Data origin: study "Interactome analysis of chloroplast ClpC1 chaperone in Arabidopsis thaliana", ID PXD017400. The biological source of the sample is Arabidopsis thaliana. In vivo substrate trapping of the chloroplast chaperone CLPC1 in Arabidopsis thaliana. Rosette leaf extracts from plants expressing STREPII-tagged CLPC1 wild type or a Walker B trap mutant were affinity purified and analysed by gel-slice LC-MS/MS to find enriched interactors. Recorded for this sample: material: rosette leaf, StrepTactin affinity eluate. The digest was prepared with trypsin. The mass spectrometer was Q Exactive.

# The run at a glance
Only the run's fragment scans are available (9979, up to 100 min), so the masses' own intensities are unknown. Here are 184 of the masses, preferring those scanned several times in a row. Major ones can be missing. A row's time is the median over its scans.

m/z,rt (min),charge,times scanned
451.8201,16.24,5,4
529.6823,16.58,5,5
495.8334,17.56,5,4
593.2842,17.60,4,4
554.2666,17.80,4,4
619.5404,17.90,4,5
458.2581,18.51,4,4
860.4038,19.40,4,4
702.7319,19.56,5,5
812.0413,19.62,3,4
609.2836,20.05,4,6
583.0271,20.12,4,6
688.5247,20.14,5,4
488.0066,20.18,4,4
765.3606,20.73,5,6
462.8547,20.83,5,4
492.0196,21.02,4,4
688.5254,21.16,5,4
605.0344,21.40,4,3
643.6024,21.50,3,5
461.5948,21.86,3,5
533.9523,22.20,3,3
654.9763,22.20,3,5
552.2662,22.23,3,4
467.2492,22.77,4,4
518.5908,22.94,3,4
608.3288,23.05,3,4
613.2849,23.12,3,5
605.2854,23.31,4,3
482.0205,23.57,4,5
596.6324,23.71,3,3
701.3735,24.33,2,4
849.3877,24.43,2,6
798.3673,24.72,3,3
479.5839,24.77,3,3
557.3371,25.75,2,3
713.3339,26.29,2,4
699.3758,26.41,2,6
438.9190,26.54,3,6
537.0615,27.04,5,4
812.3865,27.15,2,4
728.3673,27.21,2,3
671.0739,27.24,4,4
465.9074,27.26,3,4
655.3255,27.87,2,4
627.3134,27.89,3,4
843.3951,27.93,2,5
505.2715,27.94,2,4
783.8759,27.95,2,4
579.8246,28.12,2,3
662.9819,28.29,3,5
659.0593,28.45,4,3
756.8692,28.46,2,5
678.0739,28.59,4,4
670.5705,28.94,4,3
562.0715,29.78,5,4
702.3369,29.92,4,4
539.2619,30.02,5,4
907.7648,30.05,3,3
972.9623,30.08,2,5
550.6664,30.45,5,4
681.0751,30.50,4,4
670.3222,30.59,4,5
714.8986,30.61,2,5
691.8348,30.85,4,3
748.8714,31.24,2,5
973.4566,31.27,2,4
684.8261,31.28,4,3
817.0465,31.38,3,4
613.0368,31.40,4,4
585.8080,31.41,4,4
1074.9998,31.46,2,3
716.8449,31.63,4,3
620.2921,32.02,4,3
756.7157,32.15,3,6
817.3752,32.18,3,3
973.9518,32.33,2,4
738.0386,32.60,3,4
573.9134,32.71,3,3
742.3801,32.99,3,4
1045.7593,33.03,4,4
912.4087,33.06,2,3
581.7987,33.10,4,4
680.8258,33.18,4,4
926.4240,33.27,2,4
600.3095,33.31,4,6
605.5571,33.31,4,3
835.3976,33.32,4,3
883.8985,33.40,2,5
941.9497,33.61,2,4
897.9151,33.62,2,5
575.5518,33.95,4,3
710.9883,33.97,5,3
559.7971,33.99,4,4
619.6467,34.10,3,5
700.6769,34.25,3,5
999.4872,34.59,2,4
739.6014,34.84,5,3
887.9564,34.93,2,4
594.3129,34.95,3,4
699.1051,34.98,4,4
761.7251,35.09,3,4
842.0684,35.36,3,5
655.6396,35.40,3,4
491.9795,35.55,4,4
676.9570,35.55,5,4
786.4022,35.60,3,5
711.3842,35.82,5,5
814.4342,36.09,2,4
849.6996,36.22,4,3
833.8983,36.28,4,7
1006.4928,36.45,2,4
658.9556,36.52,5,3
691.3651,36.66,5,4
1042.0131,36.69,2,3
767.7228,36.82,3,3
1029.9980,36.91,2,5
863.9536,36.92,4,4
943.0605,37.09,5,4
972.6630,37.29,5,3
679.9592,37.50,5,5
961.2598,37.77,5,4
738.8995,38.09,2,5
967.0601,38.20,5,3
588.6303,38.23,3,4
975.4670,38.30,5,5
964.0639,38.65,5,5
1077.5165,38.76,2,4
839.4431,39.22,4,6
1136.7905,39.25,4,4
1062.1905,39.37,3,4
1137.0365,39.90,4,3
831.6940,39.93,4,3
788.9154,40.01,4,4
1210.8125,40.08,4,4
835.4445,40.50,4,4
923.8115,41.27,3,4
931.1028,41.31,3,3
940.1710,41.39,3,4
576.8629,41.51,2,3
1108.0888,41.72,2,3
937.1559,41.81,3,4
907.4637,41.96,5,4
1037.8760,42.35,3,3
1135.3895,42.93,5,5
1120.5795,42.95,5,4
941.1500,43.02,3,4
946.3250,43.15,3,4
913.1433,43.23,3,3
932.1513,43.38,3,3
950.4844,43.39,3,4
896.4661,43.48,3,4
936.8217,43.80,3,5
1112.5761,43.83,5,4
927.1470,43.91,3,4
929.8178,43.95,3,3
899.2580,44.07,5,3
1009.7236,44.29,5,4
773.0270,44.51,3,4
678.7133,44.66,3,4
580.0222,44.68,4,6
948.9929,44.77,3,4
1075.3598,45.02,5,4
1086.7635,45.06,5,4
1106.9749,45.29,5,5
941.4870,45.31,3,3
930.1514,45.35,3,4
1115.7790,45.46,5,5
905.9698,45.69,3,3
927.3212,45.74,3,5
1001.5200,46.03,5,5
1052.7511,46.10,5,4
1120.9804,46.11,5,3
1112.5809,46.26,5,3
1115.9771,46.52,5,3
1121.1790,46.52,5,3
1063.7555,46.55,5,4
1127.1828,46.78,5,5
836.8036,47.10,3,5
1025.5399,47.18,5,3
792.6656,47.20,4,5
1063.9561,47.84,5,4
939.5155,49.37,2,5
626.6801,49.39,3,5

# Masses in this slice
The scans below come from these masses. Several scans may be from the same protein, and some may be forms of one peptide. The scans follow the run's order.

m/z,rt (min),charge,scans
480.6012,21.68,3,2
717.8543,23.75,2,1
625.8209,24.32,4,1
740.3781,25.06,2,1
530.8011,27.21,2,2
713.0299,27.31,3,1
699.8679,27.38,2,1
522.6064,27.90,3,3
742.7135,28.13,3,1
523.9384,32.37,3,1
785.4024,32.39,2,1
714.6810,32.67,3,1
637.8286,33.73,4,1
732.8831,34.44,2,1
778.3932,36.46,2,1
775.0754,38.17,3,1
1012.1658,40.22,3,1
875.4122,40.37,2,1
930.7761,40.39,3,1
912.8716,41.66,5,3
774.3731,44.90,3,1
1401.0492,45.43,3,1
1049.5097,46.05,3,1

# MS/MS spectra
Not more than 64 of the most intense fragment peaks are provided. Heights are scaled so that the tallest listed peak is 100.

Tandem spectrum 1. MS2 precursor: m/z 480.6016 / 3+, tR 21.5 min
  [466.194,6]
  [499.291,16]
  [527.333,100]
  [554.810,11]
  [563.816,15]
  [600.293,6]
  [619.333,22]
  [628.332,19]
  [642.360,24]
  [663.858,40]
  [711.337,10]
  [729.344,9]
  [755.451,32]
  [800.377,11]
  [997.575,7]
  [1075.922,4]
Ions assigned:
- 527.333: y5
- 642.360: y6 +D
- 755.451: y7 +L
- 997.575: y9 +GK(cam)
- 499.291: y9++
- 563.816: y10++ +E
- 628.332: y11++ +E
- 663.858: y12++ +A
- 554.810: y10-H2O++
- 619.333: y11-H2O++
Match: LAEEGK(cam)LDPVVGR - 0.70; something else - 0.30

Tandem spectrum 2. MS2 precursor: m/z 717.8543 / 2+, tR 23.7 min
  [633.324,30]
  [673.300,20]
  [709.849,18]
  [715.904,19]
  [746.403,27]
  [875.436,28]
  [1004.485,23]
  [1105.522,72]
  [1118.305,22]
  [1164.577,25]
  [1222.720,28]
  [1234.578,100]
Ions assigned:
- 633.324: y5
- 746.403: y6 +L
- 875.436: y7 +E
- 1004.485: y8 +E
- 1105.522: y9 +T
- 1234.578: y10 +E
Match: TVETEELTVEER - 0.99

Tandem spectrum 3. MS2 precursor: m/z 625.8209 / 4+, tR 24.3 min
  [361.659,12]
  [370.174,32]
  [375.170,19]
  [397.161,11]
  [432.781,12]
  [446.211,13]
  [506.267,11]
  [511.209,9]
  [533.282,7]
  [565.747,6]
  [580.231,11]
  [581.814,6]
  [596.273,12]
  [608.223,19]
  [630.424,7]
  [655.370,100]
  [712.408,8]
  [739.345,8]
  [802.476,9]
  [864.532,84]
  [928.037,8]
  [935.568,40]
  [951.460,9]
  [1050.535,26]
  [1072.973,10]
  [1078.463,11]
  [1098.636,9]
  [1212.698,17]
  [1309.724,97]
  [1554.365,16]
Ions assigned:
- 630.424: y6
- 864.532: y8 +PH
- 935.568: y9 +A
- 1098.636: y10 +Y
- 1212.698: y11 +N
- 1309.724: y12 +P
- 655.370: y12++
- 397.161: b3 +C(cam)VH
- 511.209: b4 +N
- 361.659: b6++ +NP
- 1078.463: b10
- 596.273: b11++ +L
- 608.223: b5-NH3
- 375.170: int(PNY)
Match: C(cam)VHNNPQGGNLPNYAPHSAIVLK - 0.90

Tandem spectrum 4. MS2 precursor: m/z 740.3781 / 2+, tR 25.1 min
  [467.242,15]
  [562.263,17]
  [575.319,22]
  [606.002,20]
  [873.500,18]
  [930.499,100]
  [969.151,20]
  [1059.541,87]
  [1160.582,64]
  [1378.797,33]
Ions assigned:
- 575.319: y5
- 930.499: y9
- 1059.541: y10 +E
- 1160.582: y11 +T
Match: VGYTEGGQLTEAVR - 0.90

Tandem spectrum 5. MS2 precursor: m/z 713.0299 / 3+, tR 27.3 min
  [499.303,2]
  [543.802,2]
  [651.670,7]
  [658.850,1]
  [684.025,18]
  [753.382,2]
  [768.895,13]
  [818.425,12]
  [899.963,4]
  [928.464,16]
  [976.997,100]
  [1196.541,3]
Ions assigned:
- 543.802: y10++
- 658.850: y12++ +TE
- 768.895: y14++ +GY
- 818.425: y15++ +V
- 899.963: y16++ +Y
- 928.464: y17++ +G
- 976.997: y18++ +P
- 651.670: y18+++
Match: SPPGYVGYTEGGQLTEAVRR - 0.90

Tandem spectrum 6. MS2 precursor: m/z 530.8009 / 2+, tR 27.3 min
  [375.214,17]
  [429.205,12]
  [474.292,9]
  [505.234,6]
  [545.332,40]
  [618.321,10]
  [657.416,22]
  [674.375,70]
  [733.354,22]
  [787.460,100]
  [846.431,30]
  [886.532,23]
Ions assigned:
- 474.292: y4
- 545.332: y5 +A
- 674.375: y6 +E
- 787.460: y7 +L
- 886.532: y8 +V
Match: SSVLEAVEVK - 0.99

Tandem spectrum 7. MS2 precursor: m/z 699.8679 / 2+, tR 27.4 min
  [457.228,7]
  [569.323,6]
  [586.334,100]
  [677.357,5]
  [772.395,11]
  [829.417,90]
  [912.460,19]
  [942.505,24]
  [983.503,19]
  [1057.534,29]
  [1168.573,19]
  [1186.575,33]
Ions assigned:
- 586.334: y5
- 772.395: y7 +AD
- 829.417: y8 +G
- 942.505: y9 +L
- 1057.534: y10 +N(deam)
- 1186.575: y11 +E
- 457.228: b4
- 1168.573: y11-H2O
Match: VLEN(deam)LGADPSNIR - 0.99

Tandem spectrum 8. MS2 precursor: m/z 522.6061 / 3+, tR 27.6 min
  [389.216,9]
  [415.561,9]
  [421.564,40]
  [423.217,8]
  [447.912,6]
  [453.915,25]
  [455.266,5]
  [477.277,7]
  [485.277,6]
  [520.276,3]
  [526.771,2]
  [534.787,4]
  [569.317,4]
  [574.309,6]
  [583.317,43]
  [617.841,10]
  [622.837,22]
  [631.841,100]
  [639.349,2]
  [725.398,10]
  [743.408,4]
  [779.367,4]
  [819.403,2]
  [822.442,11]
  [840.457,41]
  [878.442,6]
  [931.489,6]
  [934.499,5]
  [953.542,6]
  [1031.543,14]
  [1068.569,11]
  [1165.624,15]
Ions assigned: no assignments
Match: no reliable match

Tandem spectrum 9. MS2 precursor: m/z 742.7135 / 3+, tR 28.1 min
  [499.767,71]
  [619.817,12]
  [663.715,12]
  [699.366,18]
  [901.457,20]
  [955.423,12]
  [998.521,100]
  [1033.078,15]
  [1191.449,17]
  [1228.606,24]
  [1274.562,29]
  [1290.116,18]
Ions assigned:
- 901.457: y6
- 699.366: b6
- 998.521: b9 +VAE
- 499.767: b9++
- 1228.606: b11 +TE
Match: VKVDE(me)NVAETEPPKWWER - 0.15; VK(me)VDENVAETEPPKWWER - 0.15; VKVD(me)ENVAETEPPKWWER - 0.10; something else - 0.60

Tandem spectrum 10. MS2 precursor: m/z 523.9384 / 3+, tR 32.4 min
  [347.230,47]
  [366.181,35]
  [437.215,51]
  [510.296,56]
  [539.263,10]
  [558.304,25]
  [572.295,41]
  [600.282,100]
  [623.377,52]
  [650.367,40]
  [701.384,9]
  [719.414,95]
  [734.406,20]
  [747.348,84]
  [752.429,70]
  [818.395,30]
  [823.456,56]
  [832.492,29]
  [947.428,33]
Ions assigned:
- 347.230: y3 +LSK
- 510.296: y4 +Y
- 623.377: y5 +L
- 752.429: y6 +E
- 823.456: y7 +A
- 366.181: b3 +VHE
- 437.215: b4 +A
- 600.282: b5 +Y
- 747.348: b6 +F
- 818.395: b7 +A
- 947.428: b8 +E
- 734.406: y6-H2O
Match: VHEAYFAELYLSK - 0.99

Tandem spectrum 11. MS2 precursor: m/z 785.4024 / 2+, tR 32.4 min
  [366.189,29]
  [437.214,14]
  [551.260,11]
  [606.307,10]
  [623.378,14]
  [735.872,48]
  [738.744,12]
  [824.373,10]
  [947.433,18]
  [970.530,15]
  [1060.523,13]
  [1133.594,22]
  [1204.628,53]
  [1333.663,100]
Same neutral mass as scan 10, at another charge and at about the same time. Shared peaks include that scan's b4, b8 and y5.
Ions assigned:
- 623.378: y5
- 970.530: y8 +FAE
- 1133.594: y9 +Y
- 1204.628: y10 +A
- 1333.663: y11 +E
- 735.872: y12++ +H
- 437.214: b4
- 947.433: b8
- 1060.523: b9 +L
Match: VHEAYFAELYLSK - 0.99

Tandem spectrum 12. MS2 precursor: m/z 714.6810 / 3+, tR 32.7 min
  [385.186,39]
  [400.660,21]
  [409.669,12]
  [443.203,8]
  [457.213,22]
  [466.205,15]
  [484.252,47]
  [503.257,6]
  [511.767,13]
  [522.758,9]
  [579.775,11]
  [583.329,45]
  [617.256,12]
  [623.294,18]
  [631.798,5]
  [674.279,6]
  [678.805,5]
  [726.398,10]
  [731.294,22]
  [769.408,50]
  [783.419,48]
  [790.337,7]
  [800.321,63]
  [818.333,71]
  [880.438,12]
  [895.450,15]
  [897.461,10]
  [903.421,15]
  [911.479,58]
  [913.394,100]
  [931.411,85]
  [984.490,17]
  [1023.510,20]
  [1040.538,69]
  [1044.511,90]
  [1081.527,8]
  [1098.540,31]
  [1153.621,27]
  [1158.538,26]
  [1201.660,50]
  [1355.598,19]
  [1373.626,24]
Ions assigned: no assignments
Match: unidentified

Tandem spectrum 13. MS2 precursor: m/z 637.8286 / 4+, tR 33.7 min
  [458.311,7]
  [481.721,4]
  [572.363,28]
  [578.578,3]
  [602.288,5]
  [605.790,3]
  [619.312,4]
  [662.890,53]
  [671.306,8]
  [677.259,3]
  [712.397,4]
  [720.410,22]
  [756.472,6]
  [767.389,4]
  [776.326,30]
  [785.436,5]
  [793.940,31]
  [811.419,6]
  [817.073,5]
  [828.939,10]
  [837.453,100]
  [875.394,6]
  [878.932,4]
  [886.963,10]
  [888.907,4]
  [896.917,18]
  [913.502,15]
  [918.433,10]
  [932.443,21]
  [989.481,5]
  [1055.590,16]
Ions assigned:
- 458.311: y4
- 572.363: y5 +N
- 756.472: y7 +AI
- 1055.590: y10 +PSD
- 662.890: y12++ +LR
- 720.410: y13++ +D
- 793.940: y14++ +F
- 837.453: y15++ +S
- 817.073: y22+++
- 602.288: b6
- 776.326: b7 +C(pam)
- 875.394: b8 +V
- 481.721: b9++ +S
- 896.917: b16++
- 932.443: b17++ +A
- 785.436: y14-NH3++
- 828.939: y15-NH3++
Match: VGDKSDC(pam)VSFDLRPSDAINIAVR - 0.85; something else - 0.15

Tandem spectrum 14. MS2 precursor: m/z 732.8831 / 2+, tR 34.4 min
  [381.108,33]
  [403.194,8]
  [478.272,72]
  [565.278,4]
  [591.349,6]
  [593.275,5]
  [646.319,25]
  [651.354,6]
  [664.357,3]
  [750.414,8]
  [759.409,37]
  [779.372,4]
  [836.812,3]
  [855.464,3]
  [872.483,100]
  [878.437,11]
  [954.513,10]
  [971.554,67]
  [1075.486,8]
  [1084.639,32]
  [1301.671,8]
Ions assigned:
- 646.319: y5
- 759.409: y6 +I
- 872.483: y7 +L
- 971.554: y8 +V
- 1084.639: y9 +L
- 1301.671: y11 +GC(cam)
- 651.354: y11++
- 593.275: b5
- 855.464: y7-NH3
- 954.513: y8-NH3
- 565.278: a5
Match: YGC(cam)LVLIENVER - 0.99

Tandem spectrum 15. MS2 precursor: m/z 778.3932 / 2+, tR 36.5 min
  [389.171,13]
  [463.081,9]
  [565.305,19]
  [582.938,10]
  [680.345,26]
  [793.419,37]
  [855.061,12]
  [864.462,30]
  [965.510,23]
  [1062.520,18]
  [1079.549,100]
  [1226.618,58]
Ions assigned:
- 565.305: y4
- 680.345: y5 +D
- 793.419: y6 +L
- 864.462: y7 +A
- 965.510: y8 +T
- 1079.549: y9 +N
- 1226.618: y10 +F
- 1062.520: y9-NH3
Match: SELFNTALDQYVR - 0.99

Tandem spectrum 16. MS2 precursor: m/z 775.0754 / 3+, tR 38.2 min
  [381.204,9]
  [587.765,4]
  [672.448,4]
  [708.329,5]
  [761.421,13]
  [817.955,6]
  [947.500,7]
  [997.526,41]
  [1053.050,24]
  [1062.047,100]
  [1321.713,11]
Ions assigned:
- 1321.713: y11
- 761.421: y13++ +TV
- 817.955: y14++ +L
- 997.526: y17++ +TEE
- 1062.047: y18++ +E
- 1053.050: y18-H2O++
Match: TVETEELTVEERNLLSVAYK - 0.90

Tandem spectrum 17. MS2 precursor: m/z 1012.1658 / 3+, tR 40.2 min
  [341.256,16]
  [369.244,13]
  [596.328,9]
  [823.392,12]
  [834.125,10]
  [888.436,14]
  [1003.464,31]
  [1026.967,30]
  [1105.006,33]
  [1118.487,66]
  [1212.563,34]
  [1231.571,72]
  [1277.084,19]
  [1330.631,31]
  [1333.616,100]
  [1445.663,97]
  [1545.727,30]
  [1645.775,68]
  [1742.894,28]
Ions assigned:
- 596.328: y5
- 888.436: y7 +EY
- 1003.464: y8 +D
- 1118.487: y9 +D
- 1231.571: y10 +L
- 1330.631: y11 +V
- 1445.663: y12 +D
- 1645.775: y14 +TV
- 823.392: y14++
- 1026.967: y17++ +DYE
- 1105.006: y19++ +GV
- 1212.563: y21++ +SQ
- 1277.084: y22++ +E
- 1333.616: y23++ +L
- 369.244: b4
- 341.256: a4
Match: VVGILESQGVDYETVDVLDDEYNHGLR - 0.99

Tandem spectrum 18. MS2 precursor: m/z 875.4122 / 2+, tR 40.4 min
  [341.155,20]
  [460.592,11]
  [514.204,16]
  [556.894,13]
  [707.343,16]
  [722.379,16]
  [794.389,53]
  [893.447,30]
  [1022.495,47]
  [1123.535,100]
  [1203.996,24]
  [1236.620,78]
Ions assigned:
- 707.343: y5
- 794.389: y6 +S
- 893.447: y7 +V
- 1022.495: y8 +E
- 1123.535: y9 +T
- 1236.620: y10 +L
- 514.204: b4
- 722.379: y12-H2O++
Match: (ac)-MDPQLTEVSQQFER - 0.90

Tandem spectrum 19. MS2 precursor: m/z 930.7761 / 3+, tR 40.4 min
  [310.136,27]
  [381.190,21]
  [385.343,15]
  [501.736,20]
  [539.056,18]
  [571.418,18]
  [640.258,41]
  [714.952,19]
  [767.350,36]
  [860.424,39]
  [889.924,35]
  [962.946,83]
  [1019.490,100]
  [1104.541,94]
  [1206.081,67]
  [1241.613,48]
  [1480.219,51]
Ions assigned:
- 962.946: y16++
- 1019.490: y17++ +L
- 1104.541: y19++ +GL
- 640.258: b7
Match: (pyro)-QTPASDGLLFTELDRPNGQPC(cam)FDTK - 0.90

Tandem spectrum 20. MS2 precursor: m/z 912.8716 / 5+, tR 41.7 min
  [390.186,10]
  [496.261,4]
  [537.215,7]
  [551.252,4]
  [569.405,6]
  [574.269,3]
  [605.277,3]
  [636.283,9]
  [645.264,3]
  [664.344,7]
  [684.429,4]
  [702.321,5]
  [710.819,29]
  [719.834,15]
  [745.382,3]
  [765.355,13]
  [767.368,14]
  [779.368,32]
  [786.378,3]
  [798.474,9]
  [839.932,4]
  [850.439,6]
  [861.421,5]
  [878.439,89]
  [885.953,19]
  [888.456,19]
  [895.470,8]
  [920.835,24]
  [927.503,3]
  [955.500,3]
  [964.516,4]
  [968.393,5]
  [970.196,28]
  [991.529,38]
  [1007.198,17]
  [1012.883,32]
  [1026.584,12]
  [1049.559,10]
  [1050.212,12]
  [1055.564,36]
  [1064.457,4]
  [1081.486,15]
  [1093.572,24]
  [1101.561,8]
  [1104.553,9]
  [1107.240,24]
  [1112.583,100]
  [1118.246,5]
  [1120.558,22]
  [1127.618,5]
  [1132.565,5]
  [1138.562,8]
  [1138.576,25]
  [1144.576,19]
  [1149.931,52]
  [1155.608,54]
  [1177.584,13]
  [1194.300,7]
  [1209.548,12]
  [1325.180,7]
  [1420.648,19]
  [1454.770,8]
Ions assigned: no assignments
Match: unassigned

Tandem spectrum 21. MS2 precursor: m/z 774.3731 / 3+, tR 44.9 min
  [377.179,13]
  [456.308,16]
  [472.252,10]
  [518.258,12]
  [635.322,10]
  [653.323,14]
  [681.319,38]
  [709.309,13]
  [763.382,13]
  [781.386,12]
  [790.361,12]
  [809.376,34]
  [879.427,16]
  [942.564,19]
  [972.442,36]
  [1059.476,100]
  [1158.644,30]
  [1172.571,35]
Ions assigned:
- 518.258: y4
- 681.319: y5 +Y
- 809.376: y6 +Q
- 972.442: y7 +Y
- 1059.476: y8 +S
- 1172.571: y9 +L
- 709.309: b6
- 790.361: b7-H2O
Match: YTDESLVAAAQLSYQYIS(fo)DR - 0.25; something else - 0.75

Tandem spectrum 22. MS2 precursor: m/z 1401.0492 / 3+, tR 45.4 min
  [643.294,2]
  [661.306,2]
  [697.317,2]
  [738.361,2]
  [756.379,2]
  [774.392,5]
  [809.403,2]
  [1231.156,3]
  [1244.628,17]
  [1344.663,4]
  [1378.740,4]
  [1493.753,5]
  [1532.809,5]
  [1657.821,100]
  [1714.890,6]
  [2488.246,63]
Ions assigned:
- 1378.740: y12
- 1493.753: y13 +D
- 2488.246: y23
- 1244.628: y23++
- 1657.821: y31++
- 661.306: b6
- 774.392: b7 +L
- 643.294: b6-H2O
- 756.379: b7-H2O
Match: SLTETELLPITEADSIPSASGVYAVYDKSDELQFVGISR - 0.60; something else - 0.40

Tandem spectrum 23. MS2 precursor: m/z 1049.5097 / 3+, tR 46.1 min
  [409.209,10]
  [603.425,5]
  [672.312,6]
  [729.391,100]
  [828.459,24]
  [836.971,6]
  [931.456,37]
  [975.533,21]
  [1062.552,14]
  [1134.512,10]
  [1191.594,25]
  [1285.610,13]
Ions assigned:
- 729.391: y6
- 828.459: y7 +V
- 975.533: y8 +F
- 1062.552: y9 +S
- 1191.594: y10 +E
- 931.456: y16++
- 1285.610: b11
- 409.209: int(PPVD)
Match: LINSLNWAEDEPPVDFDESFVPSLQER - 0.60; something else - 0.40

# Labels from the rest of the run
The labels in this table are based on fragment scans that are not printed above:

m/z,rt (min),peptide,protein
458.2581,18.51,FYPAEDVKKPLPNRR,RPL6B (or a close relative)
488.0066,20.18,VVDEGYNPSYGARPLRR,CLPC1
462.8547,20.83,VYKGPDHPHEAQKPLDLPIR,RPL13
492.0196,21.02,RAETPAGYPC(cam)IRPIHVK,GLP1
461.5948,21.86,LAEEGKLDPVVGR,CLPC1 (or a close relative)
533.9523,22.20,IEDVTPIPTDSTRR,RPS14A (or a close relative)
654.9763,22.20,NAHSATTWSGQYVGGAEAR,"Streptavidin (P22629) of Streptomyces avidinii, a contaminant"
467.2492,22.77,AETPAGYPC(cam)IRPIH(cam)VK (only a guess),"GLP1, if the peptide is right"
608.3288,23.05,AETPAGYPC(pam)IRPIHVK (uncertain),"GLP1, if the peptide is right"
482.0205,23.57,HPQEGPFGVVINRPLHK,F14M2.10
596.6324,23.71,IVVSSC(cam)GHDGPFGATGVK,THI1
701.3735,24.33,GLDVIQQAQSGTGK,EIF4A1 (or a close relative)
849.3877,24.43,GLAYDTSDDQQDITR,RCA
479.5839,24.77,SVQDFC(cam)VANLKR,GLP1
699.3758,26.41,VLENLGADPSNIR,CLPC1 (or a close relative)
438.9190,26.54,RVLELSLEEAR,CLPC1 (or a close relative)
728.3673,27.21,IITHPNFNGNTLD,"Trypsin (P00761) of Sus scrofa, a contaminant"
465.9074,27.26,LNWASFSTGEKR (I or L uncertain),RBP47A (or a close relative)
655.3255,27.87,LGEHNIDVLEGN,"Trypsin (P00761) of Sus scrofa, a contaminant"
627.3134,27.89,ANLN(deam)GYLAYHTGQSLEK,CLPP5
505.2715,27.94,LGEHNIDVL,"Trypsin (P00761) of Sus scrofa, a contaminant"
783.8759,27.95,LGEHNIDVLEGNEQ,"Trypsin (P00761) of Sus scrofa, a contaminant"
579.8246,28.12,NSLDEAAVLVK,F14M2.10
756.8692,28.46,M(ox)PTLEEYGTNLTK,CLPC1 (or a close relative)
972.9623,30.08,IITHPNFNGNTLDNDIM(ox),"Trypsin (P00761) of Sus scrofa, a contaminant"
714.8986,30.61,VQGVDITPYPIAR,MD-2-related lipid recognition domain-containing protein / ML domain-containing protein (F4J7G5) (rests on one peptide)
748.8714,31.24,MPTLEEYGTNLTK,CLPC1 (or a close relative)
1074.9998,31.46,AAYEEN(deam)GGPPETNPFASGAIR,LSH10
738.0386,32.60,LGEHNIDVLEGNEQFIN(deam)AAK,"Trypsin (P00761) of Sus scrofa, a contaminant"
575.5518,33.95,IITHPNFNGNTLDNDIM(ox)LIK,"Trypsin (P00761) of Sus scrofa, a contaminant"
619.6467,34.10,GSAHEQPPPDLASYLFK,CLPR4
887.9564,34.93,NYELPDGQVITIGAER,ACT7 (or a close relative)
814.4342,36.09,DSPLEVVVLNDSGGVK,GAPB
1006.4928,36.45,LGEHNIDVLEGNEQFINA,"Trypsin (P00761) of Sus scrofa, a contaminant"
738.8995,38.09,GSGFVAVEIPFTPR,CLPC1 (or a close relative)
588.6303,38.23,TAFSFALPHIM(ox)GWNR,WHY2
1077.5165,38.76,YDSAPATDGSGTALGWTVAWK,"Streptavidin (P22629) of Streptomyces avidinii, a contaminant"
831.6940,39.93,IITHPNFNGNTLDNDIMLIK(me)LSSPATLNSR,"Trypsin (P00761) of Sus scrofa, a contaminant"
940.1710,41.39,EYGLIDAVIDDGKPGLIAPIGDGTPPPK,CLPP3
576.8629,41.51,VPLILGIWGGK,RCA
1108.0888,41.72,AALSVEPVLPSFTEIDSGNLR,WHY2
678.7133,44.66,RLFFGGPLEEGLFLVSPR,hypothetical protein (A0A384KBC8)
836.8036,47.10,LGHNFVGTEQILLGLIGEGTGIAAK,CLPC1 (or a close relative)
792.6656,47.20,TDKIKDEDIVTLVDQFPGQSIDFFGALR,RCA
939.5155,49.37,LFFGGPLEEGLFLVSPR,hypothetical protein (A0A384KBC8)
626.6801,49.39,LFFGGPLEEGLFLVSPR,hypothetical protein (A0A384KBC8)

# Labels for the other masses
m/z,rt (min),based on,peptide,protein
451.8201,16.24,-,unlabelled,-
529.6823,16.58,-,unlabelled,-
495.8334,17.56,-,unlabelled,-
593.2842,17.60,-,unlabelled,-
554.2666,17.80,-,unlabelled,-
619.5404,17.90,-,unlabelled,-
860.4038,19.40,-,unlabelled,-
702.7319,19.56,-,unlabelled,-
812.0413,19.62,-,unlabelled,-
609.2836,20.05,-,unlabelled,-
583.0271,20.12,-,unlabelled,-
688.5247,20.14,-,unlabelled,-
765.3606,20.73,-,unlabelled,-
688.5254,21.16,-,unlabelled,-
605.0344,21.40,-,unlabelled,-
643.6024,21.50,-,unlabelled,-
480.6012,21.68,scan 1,LAEEGK(cam)LDPVVGR (uncertain),"CLPC1 (or a close relative), if the peptide is right"
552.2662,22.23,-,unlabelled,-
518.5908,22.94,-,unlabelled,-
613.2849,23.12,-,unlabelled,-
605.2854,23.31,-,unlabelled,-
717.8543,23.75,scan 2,TVETEELTVEER,GRF5
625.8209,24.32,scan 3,C(cam)VHNNPQGGNLPNYAPHSAIVLK,chlorophyllase (A0A7G2DRS7)
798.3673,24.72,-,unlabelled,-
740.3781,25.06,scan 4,VGYTEGGQLTEAVR,CLPC1 (or a close relative)
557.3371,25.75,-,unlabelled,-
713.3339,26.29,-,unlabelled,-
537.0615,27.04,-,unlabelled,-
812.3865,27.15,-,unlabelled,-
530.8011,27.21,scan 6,SSVLEAVEVK,chlorophyllase (A0A7G2DRS7)
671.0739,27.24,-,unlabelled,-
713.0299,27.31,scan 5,SPPGYVGYTEGGQLTEAVRR,CLPC1 (or a close relative)
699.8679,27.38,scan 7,VLEN(deam)LGADPSNIR,CLPC1 (or a close relative)
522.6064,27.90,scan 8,unlabelled,-
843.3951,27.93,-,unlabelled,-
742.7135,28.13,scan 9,VKVDE(me)NVAETEPPKWWER (only a guess),"At4g29670, if the peptide is right"
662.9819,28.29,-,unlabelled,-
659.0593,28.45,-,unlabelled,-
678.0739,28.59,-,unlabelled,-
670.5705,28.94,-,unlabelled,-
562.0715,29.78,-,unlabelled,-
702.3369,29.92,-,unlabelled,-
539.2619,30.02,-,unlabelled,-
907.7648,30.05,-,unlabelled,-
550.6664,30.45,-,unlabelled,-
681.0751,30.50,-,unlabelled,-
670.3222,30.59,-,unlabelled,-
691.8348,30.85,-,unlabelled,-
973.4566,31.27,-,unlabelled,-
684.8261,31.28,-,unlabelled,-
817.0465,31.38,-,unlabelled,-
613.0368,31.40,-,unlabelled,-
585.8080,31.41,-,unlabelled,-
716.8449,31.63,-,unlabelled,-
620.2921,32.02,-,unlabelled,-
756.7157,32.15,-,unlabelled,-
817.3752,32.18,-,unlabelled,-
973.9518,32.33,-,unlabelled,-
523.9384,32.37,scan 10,VHEAYFAELYLSK,chlorophyllase (A0A7G2DRS7)
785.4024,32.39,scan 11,VHEAYFAELYLSK,chlorophyllase (A0A7G2DRS7)
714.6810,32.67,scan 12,unlabelled,-
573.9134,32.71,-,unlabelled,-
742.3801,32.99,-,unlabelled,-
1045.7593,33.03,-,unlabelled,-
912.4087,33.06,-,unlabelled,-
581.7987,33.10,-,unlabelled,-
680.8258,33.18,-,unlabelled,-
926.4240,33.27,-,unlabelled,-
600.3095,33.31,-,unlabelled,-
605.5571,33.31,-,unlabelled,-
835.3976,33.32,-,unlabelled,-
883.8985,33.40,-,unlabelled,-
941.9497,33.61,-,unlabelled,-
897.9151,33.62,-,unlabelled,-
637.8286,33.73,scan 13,VGDKSDC(pam)VSFDLRPSDAINIAVR,chlorophyllase (A0A7G2DRS7)
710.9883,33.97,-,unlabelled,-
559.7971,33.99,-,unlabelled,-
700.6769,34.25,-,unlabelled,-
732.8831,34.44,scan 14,YGC(cam)LVLIENVER,Lon N-terminal domain-containing protein (A0A654EGZ9)
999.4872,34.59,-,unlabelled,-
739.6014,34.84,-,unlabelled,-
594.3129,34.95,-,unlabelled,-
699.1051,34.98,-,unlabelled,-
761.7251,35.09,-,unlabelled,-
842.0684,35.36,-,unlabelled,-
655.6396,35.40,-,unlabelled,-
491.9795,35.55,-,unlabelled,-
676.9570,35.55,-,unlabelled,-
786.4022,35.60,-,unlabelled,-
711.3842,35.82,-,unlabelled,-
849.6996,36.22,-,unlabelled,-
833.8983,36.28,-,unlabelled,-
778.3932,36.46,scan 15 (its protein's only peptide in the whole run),SELFNTALDQYVR,Trafficking protein particle complex subunit (A0A384KVJ5) (rests on one peptide)
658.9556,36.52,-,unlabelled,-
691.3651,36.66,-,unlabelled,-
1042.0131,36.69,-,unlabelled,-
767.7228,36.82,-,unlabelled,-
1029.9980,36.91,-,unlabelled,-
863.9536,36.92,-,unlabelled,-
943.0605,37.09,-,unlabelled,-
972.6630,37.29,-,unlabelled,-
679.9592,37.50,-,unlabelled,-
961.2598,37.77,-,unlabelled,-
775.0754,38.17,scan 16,TVETEELTVEERNLLSVAYK,GRF5
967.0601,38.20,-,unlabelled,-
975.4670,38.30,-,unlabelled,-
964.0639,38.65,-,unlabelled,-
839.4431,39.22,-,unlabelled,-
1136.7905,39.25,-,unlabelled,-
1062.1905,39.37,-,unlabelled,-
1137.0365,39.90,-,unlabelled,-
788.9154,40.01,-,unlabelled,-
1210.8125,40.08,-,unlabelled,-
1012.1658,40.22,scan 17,VVGILESQGVDYETVDVLDDEYNHGLR,GRXS16
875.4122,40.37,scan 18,(ac)-MDPQLTEVSQQFER,RPN12A
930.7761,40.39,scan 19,(pyro)-QTPASDGLLFTELDRPNGQPC(cam)FDTK,chlorophyllase (A0A7G2DRS7)
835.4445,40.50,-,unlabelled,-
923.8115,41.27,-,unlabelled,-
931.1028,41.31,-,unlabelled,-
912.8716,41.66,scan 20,unlabelled,-
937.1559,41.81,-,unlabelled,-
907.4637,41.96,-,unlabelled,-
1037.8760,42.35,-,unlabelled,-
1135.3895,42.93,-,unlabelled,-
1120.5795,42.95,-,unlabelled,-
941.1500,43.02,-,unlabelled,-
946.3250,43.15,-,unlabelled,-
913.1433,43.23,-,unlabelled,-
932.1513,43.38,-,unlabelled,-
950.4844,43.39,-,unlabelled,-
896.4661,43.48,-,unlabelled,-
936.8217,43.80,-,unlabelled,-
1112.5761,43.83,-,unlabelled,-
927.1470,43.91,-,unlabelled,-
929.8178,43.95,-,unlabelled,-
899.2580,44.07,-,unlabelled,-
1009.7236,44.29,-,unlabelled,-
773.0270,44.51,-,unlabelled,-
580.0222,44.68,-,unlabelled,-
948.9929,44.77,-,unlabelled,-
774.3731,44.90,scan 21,YTDESLVAAAQLSYQYIS(fo)DR (only a guess),"CLPC1, if the peptide is right"
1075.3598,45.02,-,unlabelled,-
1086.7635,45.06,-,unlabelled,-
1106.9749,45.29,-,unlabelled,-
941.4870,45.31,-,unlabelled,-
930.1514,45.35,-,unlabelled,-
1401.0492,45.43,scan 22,SLTETELLPITEADSIPSASGVYAVYDKSDELQFVGISR (uncertain),"GRXS16, if the peptide is right"
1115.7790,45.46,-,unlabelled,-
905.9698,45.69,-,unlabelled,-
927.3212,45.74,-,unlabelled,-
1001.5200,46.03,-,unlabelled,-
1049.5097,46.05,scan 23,LINSLNWAEDEPPVDFDESFVPSLQER (uncertain),"Lon N-terminal domain-containing protein (A0A654EGZ9), if the peptide is right"
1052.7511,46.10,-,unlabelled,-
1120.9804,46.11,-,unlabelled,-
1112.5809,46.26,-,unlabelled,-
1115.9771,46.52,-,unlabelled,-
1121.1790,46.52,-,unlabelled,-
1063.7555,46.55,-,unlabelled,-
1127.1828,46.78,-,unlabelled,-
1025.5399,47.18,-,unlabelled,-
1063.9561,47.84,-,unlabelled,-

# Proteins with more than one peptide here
- Scans 2 and 16: 2 peptides of 14-3-3-like protein GF14 upsilon (GRF5, P42645). These scans cover residues 36-55 of its 268 residues.
- Scans 3, 6, 10, 11, 13 and 19: 5 peptides of chlorophyllase (AT9943_LOCUS1703, A0A7G2DRS7). These scans cover residues 431-440, 458-480, 539-574 and 602-626 of its 666 residues.
- Scans 4, 5 and 7: 3 peptides of Chaperone protein ClpC1, chloroplastic (CLPC1, Q9FI56). These scans cover residues 216-228 and 689-708 of its 929 residues. Each could also come from a close relative. Scans 1 and 21 may belong here too.